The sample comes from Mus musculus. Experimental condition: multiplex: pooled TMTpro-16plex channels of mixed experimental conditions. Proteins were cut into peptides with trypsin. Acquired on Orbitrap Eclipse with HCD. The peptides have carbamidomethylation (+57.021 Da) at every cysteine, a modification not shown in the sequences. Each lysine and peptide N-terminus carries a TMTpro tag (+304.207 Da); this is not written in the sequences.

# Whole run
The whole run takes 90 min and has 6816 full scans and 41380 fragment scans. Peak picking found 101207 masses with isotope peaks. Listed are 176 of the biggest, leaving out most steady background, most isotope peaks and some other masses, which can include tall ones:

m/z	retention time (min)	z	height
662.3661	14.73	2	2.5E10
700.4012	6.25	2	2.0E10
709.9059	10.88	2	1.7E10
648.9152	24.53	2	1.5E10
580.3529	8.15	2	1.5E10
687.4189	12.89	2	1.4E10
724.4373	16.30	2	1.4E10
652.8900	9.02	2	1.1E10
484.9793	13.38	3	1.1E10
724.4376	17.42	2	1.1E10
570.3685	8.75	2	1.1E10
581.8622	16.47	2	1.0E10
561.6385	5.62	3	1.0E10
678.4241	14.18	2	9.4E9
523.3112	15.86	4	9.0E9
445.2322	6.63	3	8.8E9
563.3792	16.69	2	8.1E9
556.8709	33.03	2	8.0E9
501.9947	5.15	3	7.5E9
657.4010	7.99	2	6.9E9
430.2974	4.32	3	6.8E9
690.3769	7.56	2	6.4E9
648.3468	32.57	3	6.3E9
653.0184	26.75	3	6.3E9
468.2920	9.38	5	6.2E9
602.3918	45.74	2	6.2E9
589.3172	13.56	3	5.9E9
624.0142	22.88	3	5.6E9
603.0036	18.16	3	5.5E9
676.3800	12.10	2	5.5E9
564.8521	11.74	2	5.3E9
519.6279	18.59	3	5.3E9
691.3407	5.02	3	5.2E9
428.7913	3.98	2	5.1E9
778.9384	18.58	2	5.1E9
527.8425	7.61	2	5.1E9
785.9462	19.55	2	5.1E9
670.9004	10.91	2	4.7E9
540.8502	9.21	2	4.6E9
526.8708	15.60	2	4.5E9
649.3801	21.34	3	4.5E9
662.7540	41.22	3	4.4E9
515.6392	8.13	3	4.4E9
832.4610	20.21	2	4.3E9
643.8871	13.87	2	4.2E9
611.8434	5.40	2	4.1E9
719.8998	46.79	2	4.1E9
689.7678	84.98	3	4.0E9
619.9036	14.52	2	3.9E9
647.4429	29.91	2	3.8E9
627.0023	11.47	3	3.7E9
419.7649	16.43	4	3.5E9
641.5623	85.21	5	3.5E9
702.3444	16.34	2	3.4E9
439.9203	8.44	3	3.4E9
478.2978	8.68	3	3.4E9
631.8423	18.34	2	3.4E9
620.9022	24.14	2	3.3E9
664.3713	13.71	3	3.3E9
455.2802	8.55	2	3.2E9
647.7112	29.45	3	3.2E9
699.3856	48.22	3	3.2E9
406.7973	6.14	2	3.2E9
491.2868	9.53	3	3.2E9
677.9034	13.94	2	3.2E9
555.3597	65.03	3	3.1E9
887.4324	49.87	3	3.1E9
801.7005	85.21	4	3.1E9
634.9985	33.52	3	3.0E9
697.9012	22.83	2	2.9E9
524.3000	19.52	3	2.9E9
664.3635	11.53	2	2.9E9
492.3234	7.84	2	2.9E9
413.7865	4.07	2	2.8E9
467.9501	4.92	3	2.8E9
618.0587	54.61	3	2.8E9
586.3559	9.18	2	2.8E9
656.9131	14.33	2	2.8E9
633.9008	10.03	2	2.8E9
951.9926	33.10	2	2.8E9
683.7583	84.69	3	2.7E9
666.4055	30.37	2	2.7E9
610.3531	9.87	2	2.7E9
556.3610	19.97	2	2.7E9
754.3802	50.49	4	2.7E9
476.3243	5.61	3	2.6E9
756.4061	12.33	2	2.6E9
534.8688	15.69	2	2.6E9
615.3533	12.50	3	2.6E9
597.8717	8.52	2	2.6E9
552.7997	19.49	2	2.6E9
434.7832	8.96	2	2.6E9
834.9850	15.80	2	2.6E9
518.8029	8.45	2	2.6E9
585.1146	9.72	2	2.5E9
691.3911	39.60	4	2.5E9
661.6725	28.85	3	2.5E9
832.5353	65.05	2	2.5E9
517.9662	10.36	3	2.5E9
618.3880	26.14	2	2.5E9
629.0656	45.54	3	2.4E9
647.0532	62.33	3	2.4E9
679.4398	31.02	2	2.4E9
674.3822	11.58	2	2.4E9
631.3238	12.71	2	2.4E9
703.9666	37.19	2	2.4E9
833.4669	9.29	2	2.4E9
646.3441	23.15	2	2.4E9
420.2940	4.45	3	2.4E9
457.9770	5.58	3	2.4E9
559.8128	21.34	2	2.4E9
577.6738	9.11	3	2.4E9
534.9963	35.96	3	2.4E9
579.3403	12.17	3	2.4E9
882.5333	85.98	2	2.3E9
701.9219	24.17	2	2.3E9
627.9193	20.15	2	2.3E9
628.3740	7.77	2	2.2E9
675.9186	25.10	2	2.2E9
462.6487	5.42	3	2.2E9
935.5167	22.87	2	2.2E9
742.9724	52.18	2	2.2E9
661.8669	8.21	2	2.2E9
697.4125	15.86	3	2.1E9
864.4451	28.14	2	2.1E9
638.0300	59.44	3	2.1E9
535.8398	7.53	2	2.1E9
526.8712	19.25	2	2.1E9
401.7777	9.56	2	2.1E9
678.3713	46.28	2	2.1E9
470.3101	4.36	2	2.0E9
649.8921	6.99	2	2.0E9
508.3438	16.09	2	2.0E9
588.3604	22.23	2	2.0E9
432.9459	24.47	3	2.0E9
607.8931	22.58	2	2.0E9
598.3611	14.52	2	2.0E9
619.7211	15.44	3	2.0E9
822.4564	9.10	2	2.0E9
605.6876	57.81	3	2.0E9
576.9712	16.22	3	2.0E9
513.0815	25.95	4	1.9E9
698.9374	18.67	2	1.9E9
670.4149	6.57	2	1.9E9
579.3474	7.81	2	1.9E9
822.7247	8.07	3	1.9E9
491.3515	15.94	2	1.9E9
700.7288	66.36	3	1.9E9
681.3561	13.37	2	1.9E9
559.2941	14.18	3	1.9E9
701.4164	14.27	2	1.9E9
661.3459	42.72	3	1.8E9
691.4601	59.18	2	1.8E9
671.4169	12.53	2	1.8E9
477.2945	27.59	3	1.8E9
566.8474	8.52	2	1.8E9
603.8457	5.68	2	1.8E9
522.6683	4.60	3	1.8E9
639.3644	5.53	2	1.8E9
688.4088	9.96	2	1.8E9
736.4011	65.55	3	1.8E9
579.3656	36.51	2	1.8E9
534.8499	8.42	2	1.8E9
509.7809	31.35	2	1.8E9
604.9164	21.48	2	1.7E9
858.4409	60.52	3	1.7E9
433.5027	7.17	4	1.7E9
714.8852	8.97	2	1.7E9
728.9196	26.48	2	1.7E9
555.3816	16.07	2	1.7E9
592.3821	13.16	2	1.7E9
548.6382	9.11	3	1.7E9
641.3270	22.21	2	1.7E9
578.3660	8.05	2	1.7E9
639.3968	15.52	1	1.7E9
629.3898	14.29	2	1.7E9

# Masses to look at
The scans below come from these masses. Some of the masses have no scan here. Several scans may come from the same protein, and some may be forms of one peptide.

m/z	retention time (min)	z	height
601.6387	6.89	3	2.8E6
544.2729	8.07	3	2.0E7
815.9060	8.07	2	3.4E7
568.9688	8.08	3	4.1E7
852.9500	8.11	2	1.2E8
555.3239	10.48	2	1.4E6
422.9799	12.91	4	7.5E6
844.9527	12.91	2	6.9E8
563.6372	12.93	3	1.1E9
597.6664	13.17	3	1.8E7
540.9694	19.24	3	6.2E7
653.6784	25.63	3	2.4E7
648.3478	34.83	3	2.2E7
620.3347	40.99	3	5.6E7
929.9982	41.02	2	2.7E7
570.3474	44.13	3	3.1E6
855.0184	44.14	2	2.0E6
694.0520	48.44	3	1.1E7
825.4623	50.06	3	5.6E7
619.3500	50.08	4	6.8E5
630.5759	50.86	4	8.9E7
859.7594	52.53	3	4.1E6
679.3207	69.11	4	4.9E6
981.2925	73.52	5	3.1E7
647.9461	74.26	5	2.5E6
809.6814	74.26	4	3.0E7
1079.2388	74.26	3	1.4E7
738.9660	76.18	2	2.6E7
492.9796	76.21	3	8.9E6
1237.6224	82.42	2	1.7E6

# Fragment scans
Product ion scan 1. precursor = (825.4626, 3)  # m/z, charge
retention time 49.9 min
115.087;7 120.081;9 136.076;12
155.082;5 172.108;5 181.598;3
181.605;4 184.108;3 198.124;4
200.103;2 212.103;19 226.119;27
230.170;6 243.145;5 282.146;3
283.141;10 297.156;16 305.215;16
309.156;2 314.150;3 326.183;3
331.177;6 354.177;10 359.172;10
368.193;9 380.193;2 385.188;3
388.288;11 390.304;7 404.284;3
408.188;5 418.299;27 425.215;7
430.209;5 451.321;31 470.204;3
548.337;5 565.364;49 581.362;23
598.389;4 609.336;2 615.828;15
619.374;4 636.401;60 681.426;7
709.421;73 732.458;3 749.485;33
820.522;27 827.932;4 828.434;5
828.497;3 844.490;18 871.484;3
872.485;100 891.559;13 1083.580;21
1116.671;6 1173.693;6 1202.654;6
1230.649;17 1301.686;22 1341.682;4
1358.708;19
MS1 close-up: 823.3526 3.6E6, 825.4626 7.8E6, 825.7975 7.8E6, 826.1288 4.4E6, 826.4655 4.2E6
Candidate: LYQYPNFAGPQAALANK
ID confidence: near certain
From: Eukaryotic translation initiation factor 2A (Eif2a, Q8BJW6)
Identified fragments:
  120.081 immonium F
  136.076 immonium Y
  155.082 GP internal
  172.108 QA-CO internal
  184.108 PN-CO internal
  198.124 PQ-CO internal
  200.103 QA internal
  212.103 PN internal
  226.119 PQ internal
  283.141 GPQ internal
  297.156 PQA internal
  305.215 whole tag
  354.177 AGPQ internal
  359.172 PNF internal
  368.193 PQAA internal
  390.304 a(1)
  418.299 b(1)
  430.209 PNFA internal
  451.321 y(1)
  548.337 y(2)-NH3
  565.364 y(2)
  581.362 b(2)
  619.374 y(3)-NH3
  636.401 y(3)
  681.426 a(3)
  709.421 b(3)
  732.458 y(4)-NH3
  749.485 y(4)
  820.522 y(5)
  844.490 a(4)
  872.485 b(4)
  891.559 y(6)
  1083.580 b(6)
  1116.671 y(8)
  1173.693 y(9)
  1202.654 a(7)
  1230.649 b(7)
  1301.686 b(8)
  1341.682 b(9)-NH3
  1358.708 b(9)

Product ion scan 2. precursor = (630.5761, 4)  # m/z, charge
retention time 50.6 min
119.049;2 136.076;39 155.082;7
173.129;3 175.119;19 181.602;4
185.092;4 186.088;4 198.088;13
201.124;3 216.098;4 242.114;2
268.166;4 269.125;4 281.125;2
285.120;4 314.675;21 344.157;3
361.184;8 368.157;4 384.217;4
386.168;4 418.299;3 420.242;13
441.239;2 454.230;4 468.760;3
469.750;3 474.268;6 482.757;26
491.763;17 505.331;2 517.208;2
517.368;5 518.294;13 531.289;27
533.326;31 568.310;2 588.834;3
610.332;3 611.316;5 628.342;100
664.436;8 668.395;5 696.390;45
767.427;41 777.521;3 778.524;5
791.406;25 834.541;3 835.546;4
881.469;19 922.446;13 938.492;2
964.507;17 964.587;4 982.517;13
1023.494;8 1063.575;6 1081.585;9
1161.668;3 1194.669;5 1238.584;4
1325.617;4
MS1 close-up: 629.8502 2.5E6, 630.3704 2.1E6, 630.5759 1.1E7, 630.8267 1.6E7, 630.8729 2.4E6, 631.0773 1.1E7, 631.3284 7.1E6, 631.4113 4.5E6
Candidate: DLYANTVLSGGTTMYPGIADR
ID confidence: toss-up
Other possibilities: DLYANTVLSGGTTMYPGLADR (toss-up)
From: Actin, cytoplasmic 2 (Actg1, P63260) (or a close relative)
Identified fragments under the best match:
  136.076 immonium Y
  155.082 PG internal
  173.129 TV-CO internal
  175.119 y(1)
  186.088 AN internal
  198.088 NT-H2O internal
  201.124 TV internal
  216.098 NT internal
  268.166 PGI internal
  314.675 y(6)(2+)
  344.157 y(3)-NH3
  361.184 y(3)
  420.242 b(1)
  454.230 PGIAD internal
  474.268 y(4)
  505.331 a(2)
  531.289 y(5)
  533.326 b(2)
  610.332 y(6)-H2O
  611.316 y(6)-NH3
  628.342 y(6)
  668.395 a(3)
  696.390 b(3)
  767.427 b(4)
  791.406 y(7)
  881.469 b(5)
  922.446 y(8)
  964.507 b(6)-H2O
  982.517 b(6)
  1023.494 y(9)
  1063.575 b(7)-H2O
  1081.585 b(7)
  1194.669 b(8)
  1238.584 y(12)
  1325.617 y(13)

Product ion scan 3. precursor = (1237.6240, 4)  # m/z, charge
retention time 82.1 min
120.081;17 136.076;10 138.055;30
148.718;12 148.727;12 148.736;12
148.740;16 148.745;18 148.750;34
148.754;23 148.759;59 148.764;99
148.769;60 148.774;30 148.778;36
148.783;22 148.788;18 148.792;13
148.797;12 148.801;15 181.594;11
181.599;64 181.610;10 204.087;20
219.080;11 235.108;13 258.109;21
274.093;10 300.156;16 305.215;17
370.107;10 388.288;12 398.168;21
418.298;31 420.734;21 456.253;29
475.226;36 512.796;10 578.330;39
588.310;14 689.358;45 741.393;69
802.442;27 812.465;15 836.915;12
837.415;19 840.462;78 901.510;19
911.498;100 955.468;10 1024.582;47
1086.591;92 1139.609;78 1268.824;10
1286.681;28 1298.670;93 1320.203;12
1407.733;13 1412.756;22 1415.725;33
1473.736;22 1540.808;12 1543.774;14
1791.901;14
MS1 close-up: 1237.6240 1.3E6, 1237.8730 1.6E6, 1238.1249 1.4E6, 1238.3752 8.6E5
Candidate: LCYVALDFEQEM[Oxidation]ATAASSSSLEKSYELPDGQVITIGNER as its M+1 isotope
ID confidence: near certain
From: Actin, cytoplasmic 2 (Actg1, P63260) (or a close relative)
Identified fragments:
  120.081 immonium F
  136.076 immonium Y
  219.080 M[Oxidation]A internal
  258.109 EQ internal
  300.156 ALD internal
  305.215 whole tag
  398.168 PDGQ internal
  418.298 b(1)
  475.226 y(4)
  578.330 b(2)
  588.310 y(5)
  689.358 y(6)
  741.393 b(3)
  802.442 y(7)
  812.465 a(4)
  840.462 b(4)
  901.510 y(8)
  911.498 b(5)
  1024.582 b(6)
  1086.591 y(10)
  1139.609 b(7)
  1286.681 b(8)
  1298.670 y(12)
  1320.203 y(21)(2+)
  1415.725 b(9)
  1540.808 y(14)
  1543.774 b(10)

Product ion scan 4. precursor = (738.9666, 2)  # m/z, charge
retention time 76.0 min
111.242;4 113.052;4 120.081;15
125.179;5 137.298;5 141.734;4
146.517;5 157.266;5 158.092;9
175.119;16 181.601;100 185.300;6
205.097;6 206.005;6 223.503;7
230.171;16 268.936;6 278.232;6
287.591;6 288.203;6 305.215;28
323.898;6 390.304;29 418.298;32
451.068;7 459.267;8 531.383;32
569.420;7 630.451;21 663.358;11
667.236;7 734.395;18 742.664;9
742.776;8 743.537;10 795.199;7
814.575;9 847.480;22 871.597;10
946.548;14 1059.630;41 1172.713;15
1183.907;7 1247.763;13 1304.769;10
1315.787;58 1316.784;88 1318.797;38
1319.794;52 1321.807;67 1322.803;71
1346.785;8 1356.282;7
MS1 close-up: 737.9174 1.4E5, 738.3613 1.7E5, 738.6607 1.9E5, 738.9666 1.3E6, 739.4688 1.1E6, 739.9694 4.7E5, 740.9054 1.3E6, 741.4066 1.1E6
Candidate: ILVLAGFGNLR
ID confidence: near certain
From: Eukaryotic translation initiation factor 2A (Eif2a, Q8BJW6)
Identified fragments:
  120.081 immonium F
  158.092 y(1)-NH3
  175.119 y(1)
  288.203 y(2)
  305.215 whole tag
  390.304 a(1)
  418.298 b(1)
  459.267 y(4)
  531.383 b(2)
  630.451 b(3)
  663.358 y(6)
  734.395 y(7)
  743.537 b(4)
  814.575 b(5)
  847.480 y(8)
  871.597 b(6)
  946.548 y(9)
  1059.630 y(10)

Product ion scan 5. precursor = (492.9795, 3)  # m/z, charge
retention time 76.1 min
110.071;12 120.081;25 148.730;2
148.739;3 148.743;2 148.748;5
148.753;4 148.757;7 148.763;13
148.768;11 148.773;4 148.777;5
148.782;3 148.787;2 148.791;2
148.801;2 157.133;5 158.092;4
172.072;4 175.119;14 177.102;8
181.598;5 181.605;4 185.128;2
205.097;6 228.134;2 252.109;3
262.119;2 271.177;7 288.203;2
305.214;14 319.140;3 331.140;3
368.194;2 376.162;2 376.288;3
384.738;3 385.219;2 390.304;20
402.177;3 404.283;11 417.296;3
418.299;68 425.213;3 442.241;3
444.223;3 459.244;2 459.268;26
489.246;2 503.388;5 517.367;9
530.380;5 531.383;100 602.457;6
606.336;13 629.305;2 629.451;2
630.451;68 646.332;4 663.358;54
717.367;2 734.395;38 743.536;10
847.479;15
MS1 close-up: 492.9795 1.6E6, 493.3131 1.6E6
Same neutral mass as scan 4, at another charge and at about the same time. Shared peaks include that scan's b(3), b(4), y(1), y(2), y(4), y(6), y(7) and y(8).
Candidate: ILVLAGFGNLR
ID confidence: near certain
From: Eukaryotic translation initiation factor 2A (Eif2a, Q8BJW6)
Identified fragments:
  120.081 immonium F
  157.133 LA-CO internal
  158.092 y(1)-NH3
  172.072 GN internal
  175.119 y(1)
  177.102 GF-CO internal
  185.128 LA internal
  205.097 GF internal
  228.134 NL internal
  262.119 GFG internal
  271.177 y(2)-NH3
  288.203 y(2)
  305.214 whole tag
  319.140 FGN internal
  376.162 GFGN internal
  385.219 y(3)-NH3
  390.304 a(1)
  418.299 b(1)
  442.241 y(4)-NH3
  459.268 y(4)
  503.388 a(2)
  531.383 b(2)
  602.457 a(3)
  606.336 y(5)
  630.451 b(3)
  646.332 y(6)-NH3
  663.358 y(6)
  717.367 y(7)-NH3
  734.395 y(7)
  743.536 b(4)
  847.479 y(8)

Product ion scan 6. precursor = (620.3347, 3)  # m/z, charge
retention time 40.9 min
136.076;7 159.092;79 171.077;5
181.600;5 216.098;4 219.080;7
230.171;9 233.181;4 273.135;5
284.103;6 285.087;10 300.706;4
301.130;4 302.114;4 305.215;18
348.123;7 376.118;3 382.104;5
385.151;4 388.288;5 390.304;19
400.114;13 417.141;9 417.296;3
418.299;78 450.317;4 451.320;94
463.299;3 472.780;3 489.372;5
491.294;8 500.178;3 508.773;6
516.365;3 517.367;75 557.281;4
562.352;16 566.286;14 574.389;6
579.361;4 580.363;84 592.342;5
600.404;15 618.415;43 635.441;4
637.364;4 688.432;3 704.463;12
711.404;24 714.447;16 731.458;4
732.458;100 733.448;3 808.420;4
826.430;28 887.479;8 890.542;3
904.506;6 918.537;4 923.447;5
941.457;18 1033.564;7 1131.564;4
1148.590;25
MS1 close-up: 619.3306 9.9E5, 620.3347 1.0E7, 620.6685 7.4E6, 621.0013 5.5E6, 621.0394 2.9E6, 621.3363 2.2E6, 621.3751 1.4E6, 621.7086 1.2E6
Candidate: IVTNWDDMEK
ID confidence: near certain
From: Actin, cytoplasmic 2 (Actg1, P63260) (or a close relative)
Identified fragments:
  159.092 immonium W
  216.098 TN internal
  273.135 NW-CO internal
  301.130 NW internal
  302.114 WD internal
  305.215 whole tag
  376.118 DME internal
  390.304 a(1)
  417.141 WDD internal
  418.299 b(1)
  451.320 y(1)
  489.372 a(2)
  517.367 b(2)
  562.352 y(2)-H2O
  580.363 y(2)
  600.404 b(3)-H2O
  618.415 b(3)
  704.463 a(4)
  711.404 y(3)
  714.447 b(4)-H2O
  732.458 b(4)
  808.420 y(4)-H2O
  826.430 y(4)
  890.542 a(5)
  918.537 b(5)
  923.447 y(5)-H2O
  941.457 y(5)
  1033.564 b(6)
  1131.564 b(7)-NH3
  1148.590 b(7)

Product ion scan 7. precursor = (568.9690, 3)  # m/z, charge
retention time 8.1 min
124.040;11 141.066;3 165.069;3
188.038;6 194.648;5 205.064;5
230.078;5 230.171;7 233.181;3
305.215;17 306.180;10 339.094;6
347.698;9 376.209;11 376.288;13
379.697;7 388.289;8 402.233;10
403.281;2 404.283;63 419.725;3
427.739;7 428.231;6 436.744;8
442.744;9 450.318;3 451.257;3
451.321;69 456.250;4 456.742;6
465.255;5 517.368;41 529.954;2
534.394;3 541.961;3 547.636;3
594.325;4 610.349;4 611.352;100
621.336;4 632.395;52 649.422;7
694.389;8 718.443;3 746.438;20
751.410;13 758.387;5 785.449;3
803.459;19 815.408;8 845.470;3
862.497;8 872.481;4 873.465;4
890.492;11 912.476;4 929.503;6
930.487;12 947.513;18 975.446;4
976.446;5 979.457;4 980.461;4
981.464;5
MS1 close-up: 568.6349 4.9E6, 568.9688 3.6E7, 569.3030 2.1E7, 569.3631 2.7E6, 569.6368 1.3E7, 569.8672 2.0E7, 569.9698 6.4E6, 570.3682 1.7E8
Candidate: VIDNGSGM[Oxidation]CK
ID confidence: near certain
From: Actin, cytoplasmic 2 (Actg1, P63260)
Identified fragments:
  205.064 GM[Oxidation] internal
  230.078 DN internal
  305.215 whole tag
  306.180 y(2)(2+)
  347.698 y(3)-CH4SO(2+)
  376.288 a(1)
  379.697 y(3)(2+)
  404.283 b(1)
  451.321 y(1)
  517.368 b(2)
  547.636 parent-CH4SO(3+)
  594.325 y(2)-NH3
  611.352 y(2)
  632.395 b(3)
  694.389 y(3)-CH4SO
  718.443 a(4)
  746.438 b(4)
  751.410 y(4)-CH4SO
  758.387 y(3)
  785.449 b(5)-H2O
  803.459 b(5)
  815.408 y(4)
  862.497 a(6)
  872.481 b(6)-H2O
  873.465 b(6)-NH3
  890.492 b(6)
  929.503 b(7)-H2O
  930.487 b(7)-NH3
  947.513 b(7)

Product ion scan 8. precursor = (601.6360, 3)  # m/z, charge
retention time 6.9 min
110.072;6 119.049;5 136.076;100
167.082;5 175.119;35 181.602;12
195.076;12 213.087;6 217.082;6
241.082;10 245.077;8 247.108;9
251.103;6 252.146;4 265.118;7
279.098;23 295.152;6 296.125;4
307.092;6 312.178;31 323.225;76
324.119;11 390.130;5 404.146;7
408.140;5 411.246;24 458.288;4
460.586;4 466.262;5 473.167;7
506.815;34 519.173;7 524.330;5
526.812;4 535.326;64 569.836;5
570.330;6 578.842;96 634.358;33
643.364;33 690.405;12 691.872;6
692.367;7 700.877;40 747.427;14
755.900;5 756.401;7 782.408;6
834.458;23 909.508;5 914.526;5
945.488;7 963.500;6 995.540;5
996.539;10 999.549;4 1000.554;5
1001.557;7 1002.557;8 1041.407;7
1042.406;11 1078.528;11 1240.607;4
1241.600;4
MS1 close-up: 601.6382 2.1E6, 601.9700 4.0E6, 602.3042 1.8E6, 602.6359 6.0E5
Candidate: QEYDESGPS[Dehydrated]IVHR
ID confidence: very likely
From: Actin, cytoplasmic 2 (Actg1, P63260) (or a close relative)
Identified fragments:
  110.072 immonium H
  136.076 immonium Y
  175.119 y(1)
  295.152 y(2)-NH3
  312.178 y(2)
  390.130 EYD-H2O internal
  408.140 EYD internal
  411.246 y(3)
  524.330 y(4)
  690.405 y(6)
  747.427 y(7)
  834.458 y(8)
  945.488 y(9)-H2O
  963.500 y(9)
  1078.528 y(10)
  1241.600 y(11)

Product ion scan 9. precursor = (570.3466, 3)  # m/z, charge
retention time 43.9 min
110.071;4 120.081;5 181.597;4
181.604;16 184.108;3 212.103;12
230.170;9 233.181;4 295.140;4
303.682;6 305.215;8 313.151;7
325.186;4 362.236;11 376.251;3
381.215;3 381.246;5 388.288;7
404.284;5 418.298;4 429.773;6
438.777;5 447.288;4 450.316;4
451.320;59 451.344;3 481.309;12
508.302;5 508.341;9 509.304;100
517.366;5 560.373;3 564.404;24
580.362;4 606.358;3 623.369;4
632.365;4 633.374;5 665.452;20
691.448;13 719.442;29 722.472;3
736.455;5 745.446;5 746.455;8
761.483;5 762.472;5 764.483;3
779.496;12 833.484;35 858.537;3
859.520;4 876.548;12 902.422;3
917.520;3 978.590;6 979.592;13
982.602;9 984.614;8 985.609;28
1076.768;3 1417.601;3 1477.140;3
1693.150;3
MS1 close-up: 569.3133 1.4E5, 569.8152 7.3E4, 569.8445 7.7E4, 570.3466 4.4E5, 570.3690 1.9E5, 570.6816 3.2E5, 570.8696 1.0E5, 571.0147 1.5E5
Candidate: GFPINPNTLK
ID confidence: near certain
From: Pleckstrin homology-like domain family B member 2 (Phldb2, Q8K1N2)
Identified fragments:
  120.081 immonium F
  184.108 NP-CO internal
  212.103 NP internal
  295.140 PNT-H2O internal
  305.215 whole tag
  313.151 PNT internal
  325.186 PIN internal
  362.236 b(1)
  381.246 y(4)-H2O(2+)
  429.773 y(5)-H2O(2+)
  438.777 y(5)(2+)
  451.320 y(1)
  481.309 a(2)
  509.304 b(2)
  564.404 y(2)
  606.358 b(3)
  665.452 y(3)
  691.448 a(4)
  719.442 b(4)
  761.483 y(4)-H2O
  762.472 y(4)-NH3
  779.496 y(4)
  833.484 b(5)
  858.537 y(5)-H2O
  859.520 y(5)-NH3
  876.548 y(5)

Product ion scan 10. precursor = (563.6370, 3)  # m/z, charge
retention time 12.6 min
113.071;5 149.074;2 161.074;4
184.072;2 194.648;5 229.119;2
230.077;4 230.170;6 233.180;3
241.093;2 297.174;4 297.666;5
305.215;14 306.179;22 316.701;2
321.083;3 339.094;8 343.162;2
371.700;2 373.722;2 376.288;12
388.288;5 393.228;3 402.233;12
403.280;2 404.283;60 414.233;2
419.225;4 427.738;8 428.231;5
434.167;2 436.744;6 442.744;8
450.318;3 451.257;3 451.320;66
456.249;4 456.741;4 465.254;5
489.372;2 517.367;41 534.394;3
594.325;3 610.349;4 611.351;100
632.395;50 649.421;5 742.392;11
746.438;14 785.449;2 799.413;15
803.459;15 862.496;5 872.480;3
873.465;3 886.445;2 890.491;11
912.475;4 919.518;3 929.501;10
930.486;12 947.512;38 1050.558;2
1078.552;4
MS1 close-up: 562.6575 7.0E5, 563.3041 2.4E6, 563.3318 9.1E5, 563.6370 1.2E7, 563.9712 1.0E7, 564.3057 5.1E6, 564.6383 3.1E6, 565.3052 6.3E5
Compared with scan 7, the neutral mass is about 16.00 Da lighter. Recurring here: that scan's b(3), b(4), b(5), b(6), b(7), y(1), y(2) and y(2)(2+). Shifted by that mass, divided by the ion's charge: scan 7's y(3) to 742.392, y(3)(2+) to 371.700, y(4) to 799.413.
Candidate: VIDNGSGMCK
ID confidence: near certain
From: Actin, cytoplasmic 2 (Actg1, P63260)
Identified fragments:
  229.119 ID internal
  230.077 DN internal
  297.666 y(2)-NH3(2+)
  305.215 whole tag
  306.179 y(2)(2+)
  343.162 IDN internal
  371.700 y(3)(2+)
  376.288 a(1)
  404.283 b(1)
  451.320 y(1)
  489.372 a(2)
  517.367 b(2)
  594.325 y(2)-NH3
  611.351 y(2)
  632.395 b(3)
  742.392 y(3)
  746.438 b(4)
  785.449 b(5)-H2O
  799.413 y(4)
  803.459 b(5)
  862.496 a(6)
  872.480 b(6)-H2O
  873.465 b(6)-NH3
  886.445 y(5)
  890.491 b(6)
  919.518 a(7)
  929.501 b(7)-H2O
  930.486 b(7)-NH3
  947.512 b(7)
  1050.558 a(8)
  1078.552 b(8)

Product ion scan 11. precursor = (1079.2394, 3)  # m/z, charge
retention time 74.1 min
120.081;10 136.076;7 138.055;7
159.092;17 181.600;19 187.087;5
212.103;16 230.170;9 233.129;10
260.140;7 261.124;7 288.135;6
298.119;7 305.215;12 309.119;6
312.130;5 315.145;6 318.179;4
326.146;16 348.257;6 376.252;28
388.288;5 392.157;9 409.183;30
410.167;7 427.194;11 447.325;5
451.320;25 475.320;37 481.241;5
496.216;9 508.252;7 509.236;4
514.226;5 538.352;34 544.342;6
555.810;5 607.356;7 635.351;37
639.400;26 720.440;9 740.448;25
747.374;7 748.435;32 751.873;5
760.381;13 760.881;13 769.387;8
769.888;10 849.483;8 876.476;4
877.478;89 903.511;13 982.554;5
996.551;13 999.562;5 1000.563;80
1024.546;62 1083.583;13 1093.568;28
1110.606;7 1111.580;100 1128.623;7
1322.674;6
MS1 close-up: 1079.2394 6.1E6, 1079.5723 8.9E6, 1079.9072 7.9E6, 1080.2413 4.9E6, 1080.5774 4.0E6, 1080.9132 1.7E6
Candidate: AVCLEFSPNNTVLATWQPYTTSK
ID confidence: near certain
From: Eukaryotic translation initiation factor 2A (Eif2a, Q8BJW6)
Identified fragments:
  120.081 immonium F
  136.076 immonium Y
  159.092 immonium W
  212.103 PN internal
  233.129 PY-CO internal
  260.140 TW-CO internal
  261.124 PY internal
  288.135 TW internal
  305.215 whole tag
  315.145 WQ internal
  326.146 PNN internal
  348.257 a(1)
  376.252 b(1)
  427.194 PNNT internal
  447.325 a(2)
  451.320 y(1)
  475.320 b(2)
  538.352 y(2)
  555.810 y(7)-H2O(2+)
  607.356 a(3)
  635.351 b(3)
  639.400 y(3)
  720.440 a(4)
  740.448 y(4)
  748.435 b(4)
  849.483 a(5)
  877.478 b(5)
  903.511 y(5)
  982.554 y(6)-H2O
  996.551 a(6)
  1000.563 y(6)
  1024.546 b(6)
  1083.583 a(7)
  1093.568 b(7)-H2O
  1110.606 y(7)-H2O
  1111.580 b(7)
  1128.623 y(7)
  1322.674 b(9)

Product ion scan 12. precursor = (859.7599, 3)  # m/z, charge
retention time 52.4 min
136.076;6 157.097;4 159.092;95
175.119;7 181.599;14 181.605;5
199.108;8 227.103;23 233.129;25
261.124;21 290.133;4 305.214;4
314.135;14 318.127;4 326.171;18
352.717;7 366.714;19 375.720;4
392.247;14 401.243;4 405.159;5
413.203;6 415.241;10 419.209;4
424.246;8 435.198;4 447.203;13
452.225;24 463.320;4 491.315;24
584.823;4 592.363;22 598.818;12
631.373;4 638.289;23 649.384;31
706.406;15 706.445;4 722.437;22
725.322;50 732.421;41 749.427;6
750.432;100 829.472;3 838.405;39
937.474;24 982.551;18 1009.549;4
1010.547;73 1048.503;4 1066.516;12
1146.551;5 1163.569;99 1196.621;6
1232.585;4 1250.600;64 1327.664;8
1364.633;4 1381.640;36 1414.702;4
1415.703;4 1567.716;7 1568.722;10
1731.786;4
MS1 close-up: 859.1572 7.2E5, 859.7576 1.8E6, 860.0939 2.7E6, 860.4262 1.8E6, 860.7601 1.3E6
Candidate: SVTGTPYWMSPEVISGEGYGR
ID confidence: near certain
From: Mitogen-activated protein kinase kinase kinase 2 (Map3k2, Q61083) (or a close relative)
Identified fragments:
  136.076 immonium Y
  159.092 immonium W
  175.119 y(1)
  199.108 TP internal
  227.103 PE internal
  233.129 PY-CO internal
  261.124 PY internal
  290.133 WM-CO internal
  305.214 whole tag
  314.135 SPE internal
  318.127 WM internal
  326.171 PEV internal
  392.247 b(1)
  405.159 WMS internal
  413.203 SPEV internal
  435.198 y(4)-NH3
  447.203 PYW internal
  452.225 y(4)
  463.320 a(2)
  491.315 b(2)
  592.363 b(3)
  631.373 b(4)-H2O
  638.289 y(6)
  649.384 b(4)
  722.437 a(5)
  725.322 y(7)
  732.421 b(5)-H2O
  750.432 b(5)
  829.472 b(6)-H2O
  838.405 y(8)
  937.474 y(9)
  982.551 a(7)
  1010.547 b(7)
  1048.503 y(10)-H2O
  1066.516 y(10)
  1146.551 y(11)-NH3
  1163.569 y(11)
  1196.621 b(8)
  1232.585 y(12)-H2O
  1250.600 y(12)
  1327.664 b(9)
  1381.640 y(13)
  1414.702 b(10)
  1415.703 b(10) isotope
  1567.716 y(14)
  1568.722 y(14) isotope

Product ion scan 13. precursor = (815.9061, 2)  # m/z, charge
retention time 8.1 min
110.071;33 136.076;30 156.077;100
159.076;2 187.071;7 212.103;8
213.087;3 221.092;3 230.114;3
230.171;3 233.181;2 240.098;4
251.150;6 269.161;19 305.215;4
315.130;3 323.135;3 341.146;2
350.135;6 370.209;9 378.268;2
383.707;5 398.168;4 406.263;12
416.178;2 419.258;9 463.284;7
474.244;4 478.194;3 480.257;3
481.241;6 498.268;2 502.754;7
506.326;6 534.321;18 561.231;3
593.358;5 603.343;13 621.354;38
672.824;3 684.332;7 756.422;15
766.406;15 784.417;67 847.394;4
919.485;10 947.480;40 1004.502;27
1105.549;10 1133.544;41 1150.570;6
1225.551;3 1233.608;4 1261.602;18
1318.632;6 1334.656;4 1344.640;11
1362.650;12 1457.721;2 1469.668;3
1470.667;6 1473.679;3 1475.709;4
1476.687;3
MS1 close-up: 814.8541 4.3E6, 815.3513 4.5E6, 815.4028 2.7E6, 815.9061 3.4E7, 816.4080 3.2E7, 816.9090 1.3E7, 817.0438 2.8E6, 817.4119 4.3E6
Candidate: TGASYYGEQTLH
ID confidence: near certain
From: Eukaryotic translation initiation factor 2A (Eif2a, Q8BJW6)
Identified fragments:
  110.071 immonium H
  136.076 immonium Y
  156.077 y(1)
  159.076 AS internal
  187.071 GE internal
  212.103 QT-H2O internal
  221.092 YG internal
  230.114 QT internal
  251.150 y(2)-H2O
  269.161 y(2)
  305.215 whole tag
  315.130 GEQ internal
  350.135 YGE internal
  370.209 y(3)
  378.268 a(1)
  406.263 b(1)
  416.178 GEQT internal
  463.284 b(2)
  478.194 YGEQ internal
  480.257 y(4)-H2O
  481.241 y(4)-NH3
  498.268 y(4)
  506.326 a(3)
  534.321 b(3)
  593.358 a(4)
  603.343 b(4)-H2O
  621.354 b(4)
  684.332 y(6)
  756.422 a(5)
  766.406 b(5)-H2O
  784.417 b(5)
  847.394 y(7)
  919.485 a(6)
  947.480 b(6)
  1004.502 b(7)
  1105.549 a(8)
  1133.544 b(8)
  1225.551 y(11)
  1233.608 a(9)
  1261.602 b(9)
  1334.656 a(10)
  1344.640 b(10)-H2O
  1362.650 b(10)
  1457.721 b(11)-H2O

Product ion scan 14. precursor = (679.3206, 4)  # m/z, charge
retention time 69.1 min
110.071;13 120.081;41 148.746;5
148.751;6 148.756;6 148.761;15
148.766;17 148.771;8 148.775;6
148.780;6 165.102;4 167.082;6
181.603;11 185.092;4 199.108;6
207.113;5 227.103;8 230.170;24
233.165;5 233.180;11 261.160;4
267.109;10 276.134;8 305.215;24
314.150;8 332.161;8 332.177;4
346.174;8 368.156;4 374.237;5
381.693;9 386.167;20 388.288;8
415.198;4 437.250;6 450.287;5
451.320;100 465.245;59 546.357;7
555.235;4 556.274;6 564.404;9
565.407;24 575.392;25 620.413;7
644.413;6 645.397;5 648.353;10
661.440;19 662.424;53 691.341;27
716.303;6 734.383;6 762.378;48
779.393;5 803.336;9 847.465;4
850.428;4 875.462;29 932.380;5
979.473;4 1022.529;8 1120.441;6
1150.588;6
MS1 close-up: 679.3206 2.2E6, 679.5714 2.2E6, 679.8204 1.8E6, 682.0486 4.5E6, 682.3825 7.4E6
Candidate: CPEALFQPSFLGMESCGIHET
ID confidence: near certain
From: Actin, cytoplasmic 2 (Actg1, P63260) (or a close relative)
Identified fragments:
  110.071 immonium H
  120.081 immonium F
  305.215 whole tag
  314.150 PSF-H2O internal
  332.161 PSF internal
  368.156 y(3)-H2O
  386.167 y(3)
  437.250 a(1)
  465.245 b(1)
  556.274 y(5)
  691.341 b(3)
  716.303 y(6)
  734.383 a(4)
  762.378 b(4)
  803.336 y(7)
  847.465 a(5)
  875.462 b(5)
  932.380 y(8)
  1022.529 b(6)
  1120.441 y(10)
  1150.588 b(7)

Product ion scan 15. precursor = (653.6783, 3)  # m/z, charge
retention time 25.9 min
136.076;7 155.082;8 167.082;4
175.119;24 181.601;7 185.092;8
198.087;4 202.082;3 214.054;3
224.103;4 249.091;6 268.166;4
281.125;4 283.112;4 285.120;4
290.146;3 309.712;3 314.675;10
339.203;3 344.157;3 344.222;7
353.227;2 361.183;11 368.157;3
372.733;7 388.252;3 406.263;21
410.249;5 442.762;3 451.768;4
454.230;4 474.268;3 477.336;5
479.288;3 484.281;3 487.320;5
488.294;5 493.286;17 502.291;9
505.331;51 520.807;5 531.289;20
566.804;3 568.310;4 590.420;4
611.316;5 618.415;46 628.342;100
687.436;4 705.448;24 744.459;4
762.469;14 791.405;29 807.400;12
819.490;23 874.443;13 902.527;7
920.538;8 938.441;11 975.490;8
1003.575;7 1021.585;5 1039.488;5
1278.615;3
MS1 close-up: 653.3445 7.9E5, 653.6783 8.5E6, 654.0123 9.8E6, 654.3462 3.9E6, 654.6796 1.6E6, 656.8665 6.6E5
Candidate: TVLSGGTTM[Oxidation]YPGIADR
ID confidence: toss-up
Other possibilities: TVLSGGTTM[Oxidation]YPGLADR (toss-up)
From: Actin, cytoplasmic 2 (Actg1, P63260) (or a close relative)
Identified fragments under the best match:
  136.076 immonium Y
  155.082 PG internal
  175.119 y(1)
  202.082 SGG internal
  249.091 TM[Oxidation] internal
  268.166 PGI internal
  290.146 y(2)
  314.675 y(6)(2+)
  339.203 PGIA internal
  344.157 y(3)-NH3
  361.183 y(3)
  406.263 b(1)
  454.230 PGIAD internal
  474.268 y(4)
  477.336 a(2)
  487.320 b(2)-H2O
  505.331 b(2)
  531.289 y(5)
  590.420 a(3)
  611.316 y(6)-NH3
  618.415 b(3)
  628.342 y(6)
  687.436 b(4)-H2O
  705.448 b(4)
  744.459 b(5)-H2O
  762.469 b(5)
  791.405 y(7)
  819.490 b(6)
  874.443 y(8)-CH4SO
  902.527 b(7)-H2O
  920.538 b(7)
  938.441 y(8)
  975.490 y(9)-CH4SO
  1003.575 b(8)-H2O
  1021.585 b(8)
  1039.488 y(9)

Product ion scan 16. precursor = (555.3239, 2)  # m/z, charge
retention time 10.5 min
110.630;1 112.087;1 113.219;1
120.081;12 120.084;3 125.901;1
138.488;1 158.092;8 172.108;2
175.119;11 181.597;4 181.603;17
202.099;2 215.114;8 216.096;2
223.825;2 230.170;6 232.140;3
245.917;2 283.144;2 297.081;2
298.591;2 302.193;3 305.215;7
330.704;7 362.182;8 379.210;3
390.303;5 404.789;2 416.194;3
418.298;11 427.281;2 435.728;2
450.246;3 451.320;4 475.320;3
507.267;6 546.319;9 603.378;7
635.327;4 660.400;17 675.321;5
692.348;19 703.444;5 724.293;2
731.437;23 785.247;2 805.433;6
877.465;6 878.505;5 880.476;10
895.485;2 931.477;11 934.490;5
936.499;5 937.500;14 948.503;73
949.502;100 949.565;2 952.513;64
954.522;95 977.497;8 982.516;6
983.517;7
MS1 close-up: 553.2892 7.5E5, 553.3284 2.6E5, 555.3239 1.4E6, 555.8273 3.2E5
Candidate: LGQGAFGR
ID confidence: near certain
From: Mitogen-activated protein kinase kinase kinase 2 (Map3k2, Q61083) (or a close relative)
Identified fragments:
  112.087 immonium R-NH3
  120.081 immonium F
  158.092 y(1)-NH3
  175.119 y(1)
  215.114 y(2)-NH3
  232.140 y(2)
  305.215 whole tag
  362.182 y(3)-NH3
  379.210 y(3)
  390.303 a(1)
  418.298 b(1)
  450.246 y(4)
  475.320 b(2)
  507.267 y(5)
  546.319 parent-H2O(2+)
  603.378 b(3)
  635.327 y(6)
  660.400 b(4)
  675.321 y(7)-NH3
  692.348 y(7)
  703.444 a(5)
  731.437 b(5)
  878.505 b(6)

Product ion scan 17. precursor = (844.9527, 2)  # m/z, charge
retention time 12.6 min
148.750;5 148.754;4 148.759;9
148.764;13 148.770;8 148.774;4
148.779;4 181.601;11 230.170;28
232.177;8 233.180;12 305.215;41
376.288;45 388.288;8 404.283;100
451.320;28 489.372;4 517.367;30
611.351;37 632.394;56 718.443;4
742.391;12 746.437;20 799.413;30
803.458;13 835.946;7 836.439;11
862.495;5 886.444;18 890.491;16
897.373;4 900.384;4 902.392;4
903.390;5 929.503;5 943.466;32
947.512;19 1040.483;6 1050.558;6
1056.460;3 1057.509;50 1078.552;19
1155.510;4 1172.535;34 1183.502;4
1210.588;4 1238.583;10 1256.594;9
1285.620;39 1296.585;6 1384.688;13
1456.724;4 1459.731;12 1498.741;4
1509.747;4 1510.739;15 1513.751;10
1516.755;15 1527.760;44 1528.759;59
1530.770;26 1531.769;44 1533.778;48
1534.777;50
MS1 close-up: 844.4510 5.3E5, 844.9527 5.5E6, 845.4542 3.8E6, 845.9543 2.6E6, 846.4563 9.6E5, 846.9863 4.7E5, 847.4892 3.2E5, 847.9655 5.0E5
Same neutral mass as scan 10, at another charge and at about the same time. The peaks in common include that scan's b(6), b(7), b(8), y(1), y(2), y(3), y(4) and y(5).
Candidate: VIDNGSGMCK
ID confidence: near certain
From: Actin, cytoplasmic 2 (Actg1, P63260)
Identified fragments:
  305.215 whole tag
  376.288 a(1)
  404.283 b(1)
  451.320 y(1)
  489.372 a(2)
  517.367 b(2)
  611.351 y(2)
  632.394 b(3)
  718.443 a(4)
  742.391 y(3)
  746.437 b(4)
  799.413 y(4)
  803.458 b(5)
  835.946 parent-H2O(2+)
  836.439 parent-NH3(2+)
  862.495 a(6)
  886.444 y(5)
  890.491 b(6)
  929.503 b(7)-H2O
  943.466 y(6)
  947.512 b(7)
  1040.483 y(7)-NH3
  1050.558 a(8)
  1057.509 y(7)
  1078.552 b(8)
  1155.510 y(8)-NH3
  1172.535 y(8)
  1210.588 a(9)
  1238.583 b(9)
  1285.620 y(9)

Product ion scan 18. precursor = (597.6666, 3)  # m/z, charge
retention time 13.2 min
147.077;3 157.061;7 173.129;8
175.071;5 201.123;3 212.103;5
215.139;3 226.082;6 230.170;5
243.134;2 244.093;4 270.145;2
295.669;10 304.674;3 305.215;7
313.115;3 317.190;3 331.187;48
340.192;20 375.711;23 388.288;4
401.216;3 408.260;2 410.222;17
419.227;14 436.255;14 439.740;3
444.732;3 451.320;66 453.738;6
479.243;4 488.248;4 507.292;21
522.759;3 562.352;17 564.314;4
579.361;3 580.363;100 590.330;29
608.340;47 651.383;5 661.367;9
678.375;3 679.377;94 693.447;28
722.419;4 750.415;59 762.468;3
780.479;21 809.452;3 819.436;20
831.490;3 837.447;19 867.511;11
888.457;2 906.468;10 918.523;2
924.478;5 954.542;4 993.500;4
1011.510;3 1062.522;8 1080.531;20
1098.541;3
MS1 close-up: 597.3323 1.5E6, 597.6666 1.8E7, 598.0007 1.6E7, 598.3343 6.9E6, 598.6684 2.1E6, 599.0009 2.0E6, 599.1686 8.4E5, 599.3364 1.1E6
Candidate: MATAASSSSLEK
ID confidence: near certain
From: Actin, cytoplasmic 2 (Actg1, P63260) (or a close relative)
Identified fragments:
  147.077 SS-CO internal
  157.061 SS-H2O internal
  173.129 SL-CO internal
  175.071 SS internal
  201.123 SL internal
  215.139 LE-CO internal
  243.134 LE internal
  305.215 whole tag
  408.260 a(1)
  436.255 b(1)
  451.320 y(1)
  507.292 b(2)
  562.352 y(2)-H2O
  580.363 y(2)
  590.330 b(3)-H2O
  608.340 b(3)
  651.383 a(4)
  661.367 b(4)-H2O
  678.375 y(11)(2+)
  679.377 b(4)
  693.447 y(3)
  722.419 a(5)
  750.415 b(5)
  762.468 y(4)-H2O
  780.479 y(4)
  809.452 a(6)
  819.436 b(6)-H2O
  837.447 b(6)
  867.511 y(5)
  906.468 b(7)-H2O
  924.478 b(7)
  954.542 y(6)
  993.500 b(8)-H2O
  1011.510 b(8)
  1080.531 b(9)-H2O
  1098.541 b(9)

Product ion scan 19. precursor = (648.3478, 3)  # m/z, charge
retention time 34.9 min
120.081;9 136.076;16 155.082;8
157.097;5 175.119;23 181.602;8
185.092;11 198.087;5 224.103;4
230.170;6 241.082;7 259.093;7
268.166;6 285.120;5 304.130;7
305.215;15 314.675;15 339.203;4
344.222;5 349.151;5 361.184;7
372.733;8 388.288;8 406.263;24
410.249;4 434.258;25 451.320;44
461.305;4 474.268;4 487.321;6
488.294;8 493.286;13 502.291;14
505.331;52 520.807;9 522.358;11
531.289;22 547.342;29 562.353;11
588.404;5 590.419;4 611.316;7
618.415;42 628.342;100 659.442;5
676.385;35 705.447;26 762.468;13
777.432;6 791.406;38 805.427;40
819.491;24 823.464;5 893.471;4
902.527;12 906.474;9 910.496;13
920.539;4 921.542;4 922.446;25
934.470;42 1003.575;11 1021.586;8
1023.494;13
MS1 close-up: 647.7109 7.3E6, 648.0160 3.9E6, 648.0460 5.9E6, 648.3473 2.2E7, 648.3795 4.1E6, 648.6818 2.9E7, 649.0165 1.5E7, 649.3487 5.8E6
Candidate: TVLSGGTTMYPGIADR
ID confidence: toss-up
Other possibilities: TVLSGGTTMYPGLADR (toss-up)
From: Actin, cytoplasmic 2 (Actg1, P63260) (or a close relative)
Identified fragments under the best match:
  136.076 immonium Y
  155.082 PG internal
  175.119 y(1)
  268.166 PGI internal
  305.215 whole tag
  314.675 y(6)(2+)
  339.203 PGIA internal
  361.184 y(3)
  406.263 b(1)
  474.268 y(4)
  487.321 b(2)-H2O
  505.331 b(2)
  531.289 y(5)
  590.419 a(3)
  611.316 y(6)-NH3
  618.415 b(3)
  628.342 y(6)
  705.447 b(4)
  762.468 b(5)
  791.406 y(7)
  819.491 b(6)
  902.527 b(7)-H2O
  920.539 b(7)
  921.542 b(7) isotope
  922.446 y(8)
  1003.575 b(8)-H2O
  1021.586 b(8)
  1023.494 y(9)

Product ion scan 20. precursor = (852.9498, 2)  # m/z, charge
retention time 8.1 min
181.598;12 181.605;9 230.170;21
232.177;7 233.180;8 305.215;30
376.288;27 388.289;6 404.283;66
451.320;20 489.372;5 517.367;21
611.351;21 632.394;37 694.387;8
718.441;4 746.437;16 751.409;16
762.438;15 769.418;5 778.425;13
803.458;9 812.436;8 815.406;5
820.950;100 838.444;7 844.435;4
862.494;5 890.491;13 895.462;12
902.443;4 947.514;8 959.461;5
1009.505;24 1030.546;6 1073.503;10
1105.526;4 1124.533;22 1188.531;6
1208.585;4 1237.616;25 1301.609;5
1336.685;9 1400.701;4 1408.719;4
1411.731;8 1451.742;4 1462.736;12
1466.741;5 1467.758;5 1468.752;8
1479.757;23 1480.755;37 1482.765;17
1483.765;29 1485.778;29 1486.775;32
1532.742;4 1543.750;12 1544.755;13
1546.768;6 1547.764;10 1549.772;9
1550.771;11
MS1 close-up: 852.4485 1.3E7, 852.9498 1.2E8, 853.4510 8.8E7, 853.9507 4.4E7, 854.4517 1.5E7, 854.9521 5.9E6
The same neutral mass as scan 7, at another charge and at about the same time. Recurring here: that scan's b(3), b(4), b(5), b(6), b(7), y(1), y(2) and y(4).
Candidate: VIDNGSGM[Oxidation]CK
ID confidence: near certain
From: Actin, cytoplasmic 2 (Actg1, P63260)
Identified fragments:
  305.215 whole tag
  376.288 a(1)
  404.283 b(1)
  451.320 y(1)
  489.372 a(2)
  517.367 b(2)
  611.351 y(2)
  632.394 b(3)
  694.387 y(3)-CH4SO
  718.441 a(4)
  746.437 b(4)
  751.409 y(4)-CH4SO
  803.458 b(5)
  815.406 y(4)
  820.950 parent-CH4SO(2+)
  838.444 y(5)-CH4SO
  844.435 parent-NH3(2+)
  862.494 a(6)
  890.491 b(6)
  895.462 y(6)-CH4SO
  902.443 y(5)
  947.514 b(7)
  959.461 y(6)
  1009.505 y(7)-CH4SO
  1030.546 b(8)-CH4SO
  1073.503 y(7)
  1124.533 y(8)-CH4SO
  1188.531 y(8)
  1237.616 y(9)-CH4SO
  1301.609 y(9)

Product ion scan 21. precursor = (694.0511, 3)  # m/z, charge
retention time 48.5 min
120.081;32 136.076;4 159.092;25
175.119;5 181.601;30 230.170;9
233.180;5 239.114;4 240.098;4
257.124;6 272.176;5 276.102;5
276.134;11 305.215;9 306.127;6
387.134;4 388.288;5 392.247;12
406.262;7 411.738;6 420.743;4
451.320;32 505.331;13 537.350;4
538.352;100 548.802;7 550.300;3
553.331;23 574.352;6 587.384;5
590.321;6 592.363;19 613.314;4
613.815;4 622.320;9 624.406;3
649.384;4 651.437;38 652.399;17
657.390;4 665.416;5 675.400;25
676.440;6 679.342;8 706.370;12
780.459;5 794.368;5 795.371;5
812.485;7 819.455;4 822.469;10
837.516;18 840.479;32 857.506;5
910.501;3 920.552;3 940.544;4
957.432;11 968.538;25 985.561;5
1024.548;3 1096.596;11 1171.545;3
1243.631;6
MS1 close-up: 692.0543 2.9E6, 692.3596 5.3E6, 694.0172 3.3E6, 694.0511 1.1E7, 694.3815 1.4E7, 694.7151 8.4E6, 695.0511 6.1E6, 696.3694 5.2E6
Candidate: SLSTFQQM[Oxidation]WISK
ID confidence: near certain
From: Actin, cytoplasmic 2 (Actg1, P63260) (or a close relative)
Identified fragments:
  120.081 immonium F
  159.092 immonium W
  257.124 QQ internal
  276.102 QM[Oxidation] internal
  276.134 FQ internal
  305.215 whole tag
  392.247 b(1)
  451.320 y(1)
  505.331 b(2)
  538.352 y(2)
  574.352 b(3)-H2O
  592.363 b(3)
  651.437 y(3)
  675.400 b(4)-H2O
  812.485 a(5)
  822.469 b(5)-H2O
  837.516 y(4)
  840.479 b(5)
  920.552 y(5)-CH4SO
  940.544 a(6)
  968.538 b(6)
  1096.596 b(7)
  1243.631 b(8)

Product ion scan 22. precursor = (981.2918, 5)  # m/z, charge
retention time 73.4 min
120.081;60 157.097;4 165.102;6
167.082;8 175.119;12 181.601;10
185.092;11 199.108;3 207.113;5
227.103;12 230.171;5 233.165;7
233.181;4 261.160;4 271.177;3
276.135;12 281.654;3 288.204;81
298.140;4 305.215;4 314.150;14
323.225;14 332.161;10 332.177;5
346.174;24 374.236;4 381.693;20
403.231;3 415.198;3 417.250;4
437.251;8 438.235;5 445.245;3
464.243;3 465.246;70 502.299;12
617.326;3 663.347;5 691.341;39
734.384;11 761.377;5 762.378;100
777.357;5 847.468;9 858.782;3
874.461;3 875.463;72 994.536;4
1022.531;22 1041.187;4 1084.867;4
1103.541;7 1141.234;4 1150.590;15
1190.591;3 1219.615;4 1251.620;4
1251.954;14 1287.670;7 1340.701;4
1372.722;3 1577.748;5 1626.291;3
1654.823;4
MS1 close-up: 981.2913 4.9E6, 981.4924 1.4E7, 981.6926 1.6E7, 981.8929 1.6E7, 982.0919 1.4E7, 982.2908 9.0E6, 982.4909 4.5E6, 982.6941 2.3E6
Candidate: FRCPEALFQPSFLGMESCGIHETTFNSIMKCDVDIR as its M+1 isotope
ID confidence: toss-up
From: Actin, cytoplasmic 2 (Actg1, P63260) (or a close relative), if the peptide is right
Identified fragments:
  120.081 immonium F
  175.119 y(1)
  271.177 y(2)-NH3
  288.204 y(2)
  298.140 PEA internal
  305.215 whole tag
  314.150 PSF-H2O internal
  332.161 PSF internal
  403.231 y(3)
  445.245 PSFL internal
  502.299 y(4)
  617.326 y(5)
  777.357 y(6)
  1340.701 y(8)

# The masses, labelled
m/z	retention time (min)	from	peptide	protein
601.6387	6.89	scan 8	QEYDESGPS[Dehydrated]IVHR	Actg1 (or a close relative)
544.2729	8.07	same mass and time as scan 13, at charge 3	TGASYYGEQTLH	Eif2a
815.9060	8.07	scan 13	TGASYYGEQTLH	Eif2a
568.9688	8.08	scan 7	VIDNGSGM[Oxidation]CK	Actg1
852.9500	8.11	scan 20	VIDNGSGM[Oxidation]CK	Actg1
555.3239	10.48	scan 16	LGQGAFGR	Map3k2 (or a close relative)
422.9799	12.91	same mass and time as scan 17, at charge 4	VIDNGSGMCK	Actg1
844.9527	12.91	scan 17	VIDNGSGMCK	Actg1
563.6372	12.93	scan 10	VIDNGSGMCK	Actg1
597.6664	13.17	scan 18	MATAASSSSLEK	Actg1 (or a close relative)
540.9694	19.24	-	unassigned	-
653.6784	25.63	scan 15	TVLSGGTTM[Oxidation]YPGIADR (I or L uncertain)	Actg1 (or a close relative)
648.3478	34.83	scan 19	TVLSGGTTMYPGIADR (I or L uncertain)	Actg1 (or a close relative)
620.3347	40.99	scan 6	IVTNWDDMEK	Actg1 (or a close relative)
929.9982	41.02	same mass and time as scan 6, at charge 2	IVTNWDDMEK	Actg1 (or a close relative)
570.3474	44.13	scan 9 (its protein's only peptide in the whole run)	GFPINPNTLK	Phldb2 (rests on one peptide)
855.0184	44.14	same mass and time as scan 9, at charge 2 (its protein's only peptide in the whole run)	GFPINPNTLK	Phldb2 (rests on one peptide)
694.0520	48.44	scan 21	SLSTFQQM[Oxidation]WISK	Actg1 (or a close relative)
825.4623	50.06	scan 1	LYQYPNFAGPQAALANK	Eif2a
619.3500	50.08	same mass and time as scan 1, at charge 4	LYQYPNFAGPQAALANK	Eif2a
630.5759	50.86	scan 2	DLYANTVLSGGTTMYPGIADR (I or L uncertain)	Actg1 (or a close relative)
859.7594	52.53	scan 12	SVTGTPYWMSPEVISGEGYGR	Map3k2 (or a close relative)
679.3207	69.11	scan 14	CPEALFQPSFLGMESCGIHET	Actg1 (or a close relative)
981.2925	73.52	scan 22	FRCPEALFQPSFLGMESCGIHETTFNSIMKCDVDIR as its M+1 isotope (uncertain)	Actg1 (or a close relative), if the peptide is right
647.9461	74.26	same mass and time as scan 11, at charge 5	AVCLEFSPNNTVLATWQPYTTSK	Eif2a
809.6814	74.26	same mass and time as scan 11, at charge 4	AVCLEFSPNNTVLATWQPYTTSK	Eif2a
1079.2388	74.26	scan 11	AVCLEFSPNNTVLATWQPYTTSK	Eif2a
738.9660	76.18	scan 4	ILVLAGFGNLR	Eif2a
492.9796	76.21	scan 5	ILVLAGFGNLR	Eif2a
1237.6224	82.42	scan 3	LCYVALDFEQEM[Oxidation]ATAASSSSLEKSYELPDGQVITIGNER as its M+1 isotope	Actg1 (or a close relative)

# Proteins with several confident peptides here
- Scans 1, 4, 5, 11 and 13: 4 peptides of Eukaryotic translation initiation factor 2A (Eif2a, Q8BJW6). These scans cover residues 78-100, 200-216, 246-257 and 328-338 of its 581 residues.
- Scans 2, 3, 6, 7, 8, 10, 14, 15, 17, 18, 19, 20 and 21: 9 peptides of Actin, cytoplasmic 2 (Actg1, P63260). These scans cover residues 9-18, 75-84, 216-254, 257-277, 292-312 and 348-372 of its 375 residues. 8 of the peptides could also come from a close relative. Scan 22 may belong here too.
- Scans 12 and 16: 2 peptides of Mitogen-activated protein kinase kinase kinase 2 (Map3k2, Q61083). These scans cover residues 362-369 and 520-540 of its 619 residues. Each could also come from a close relative.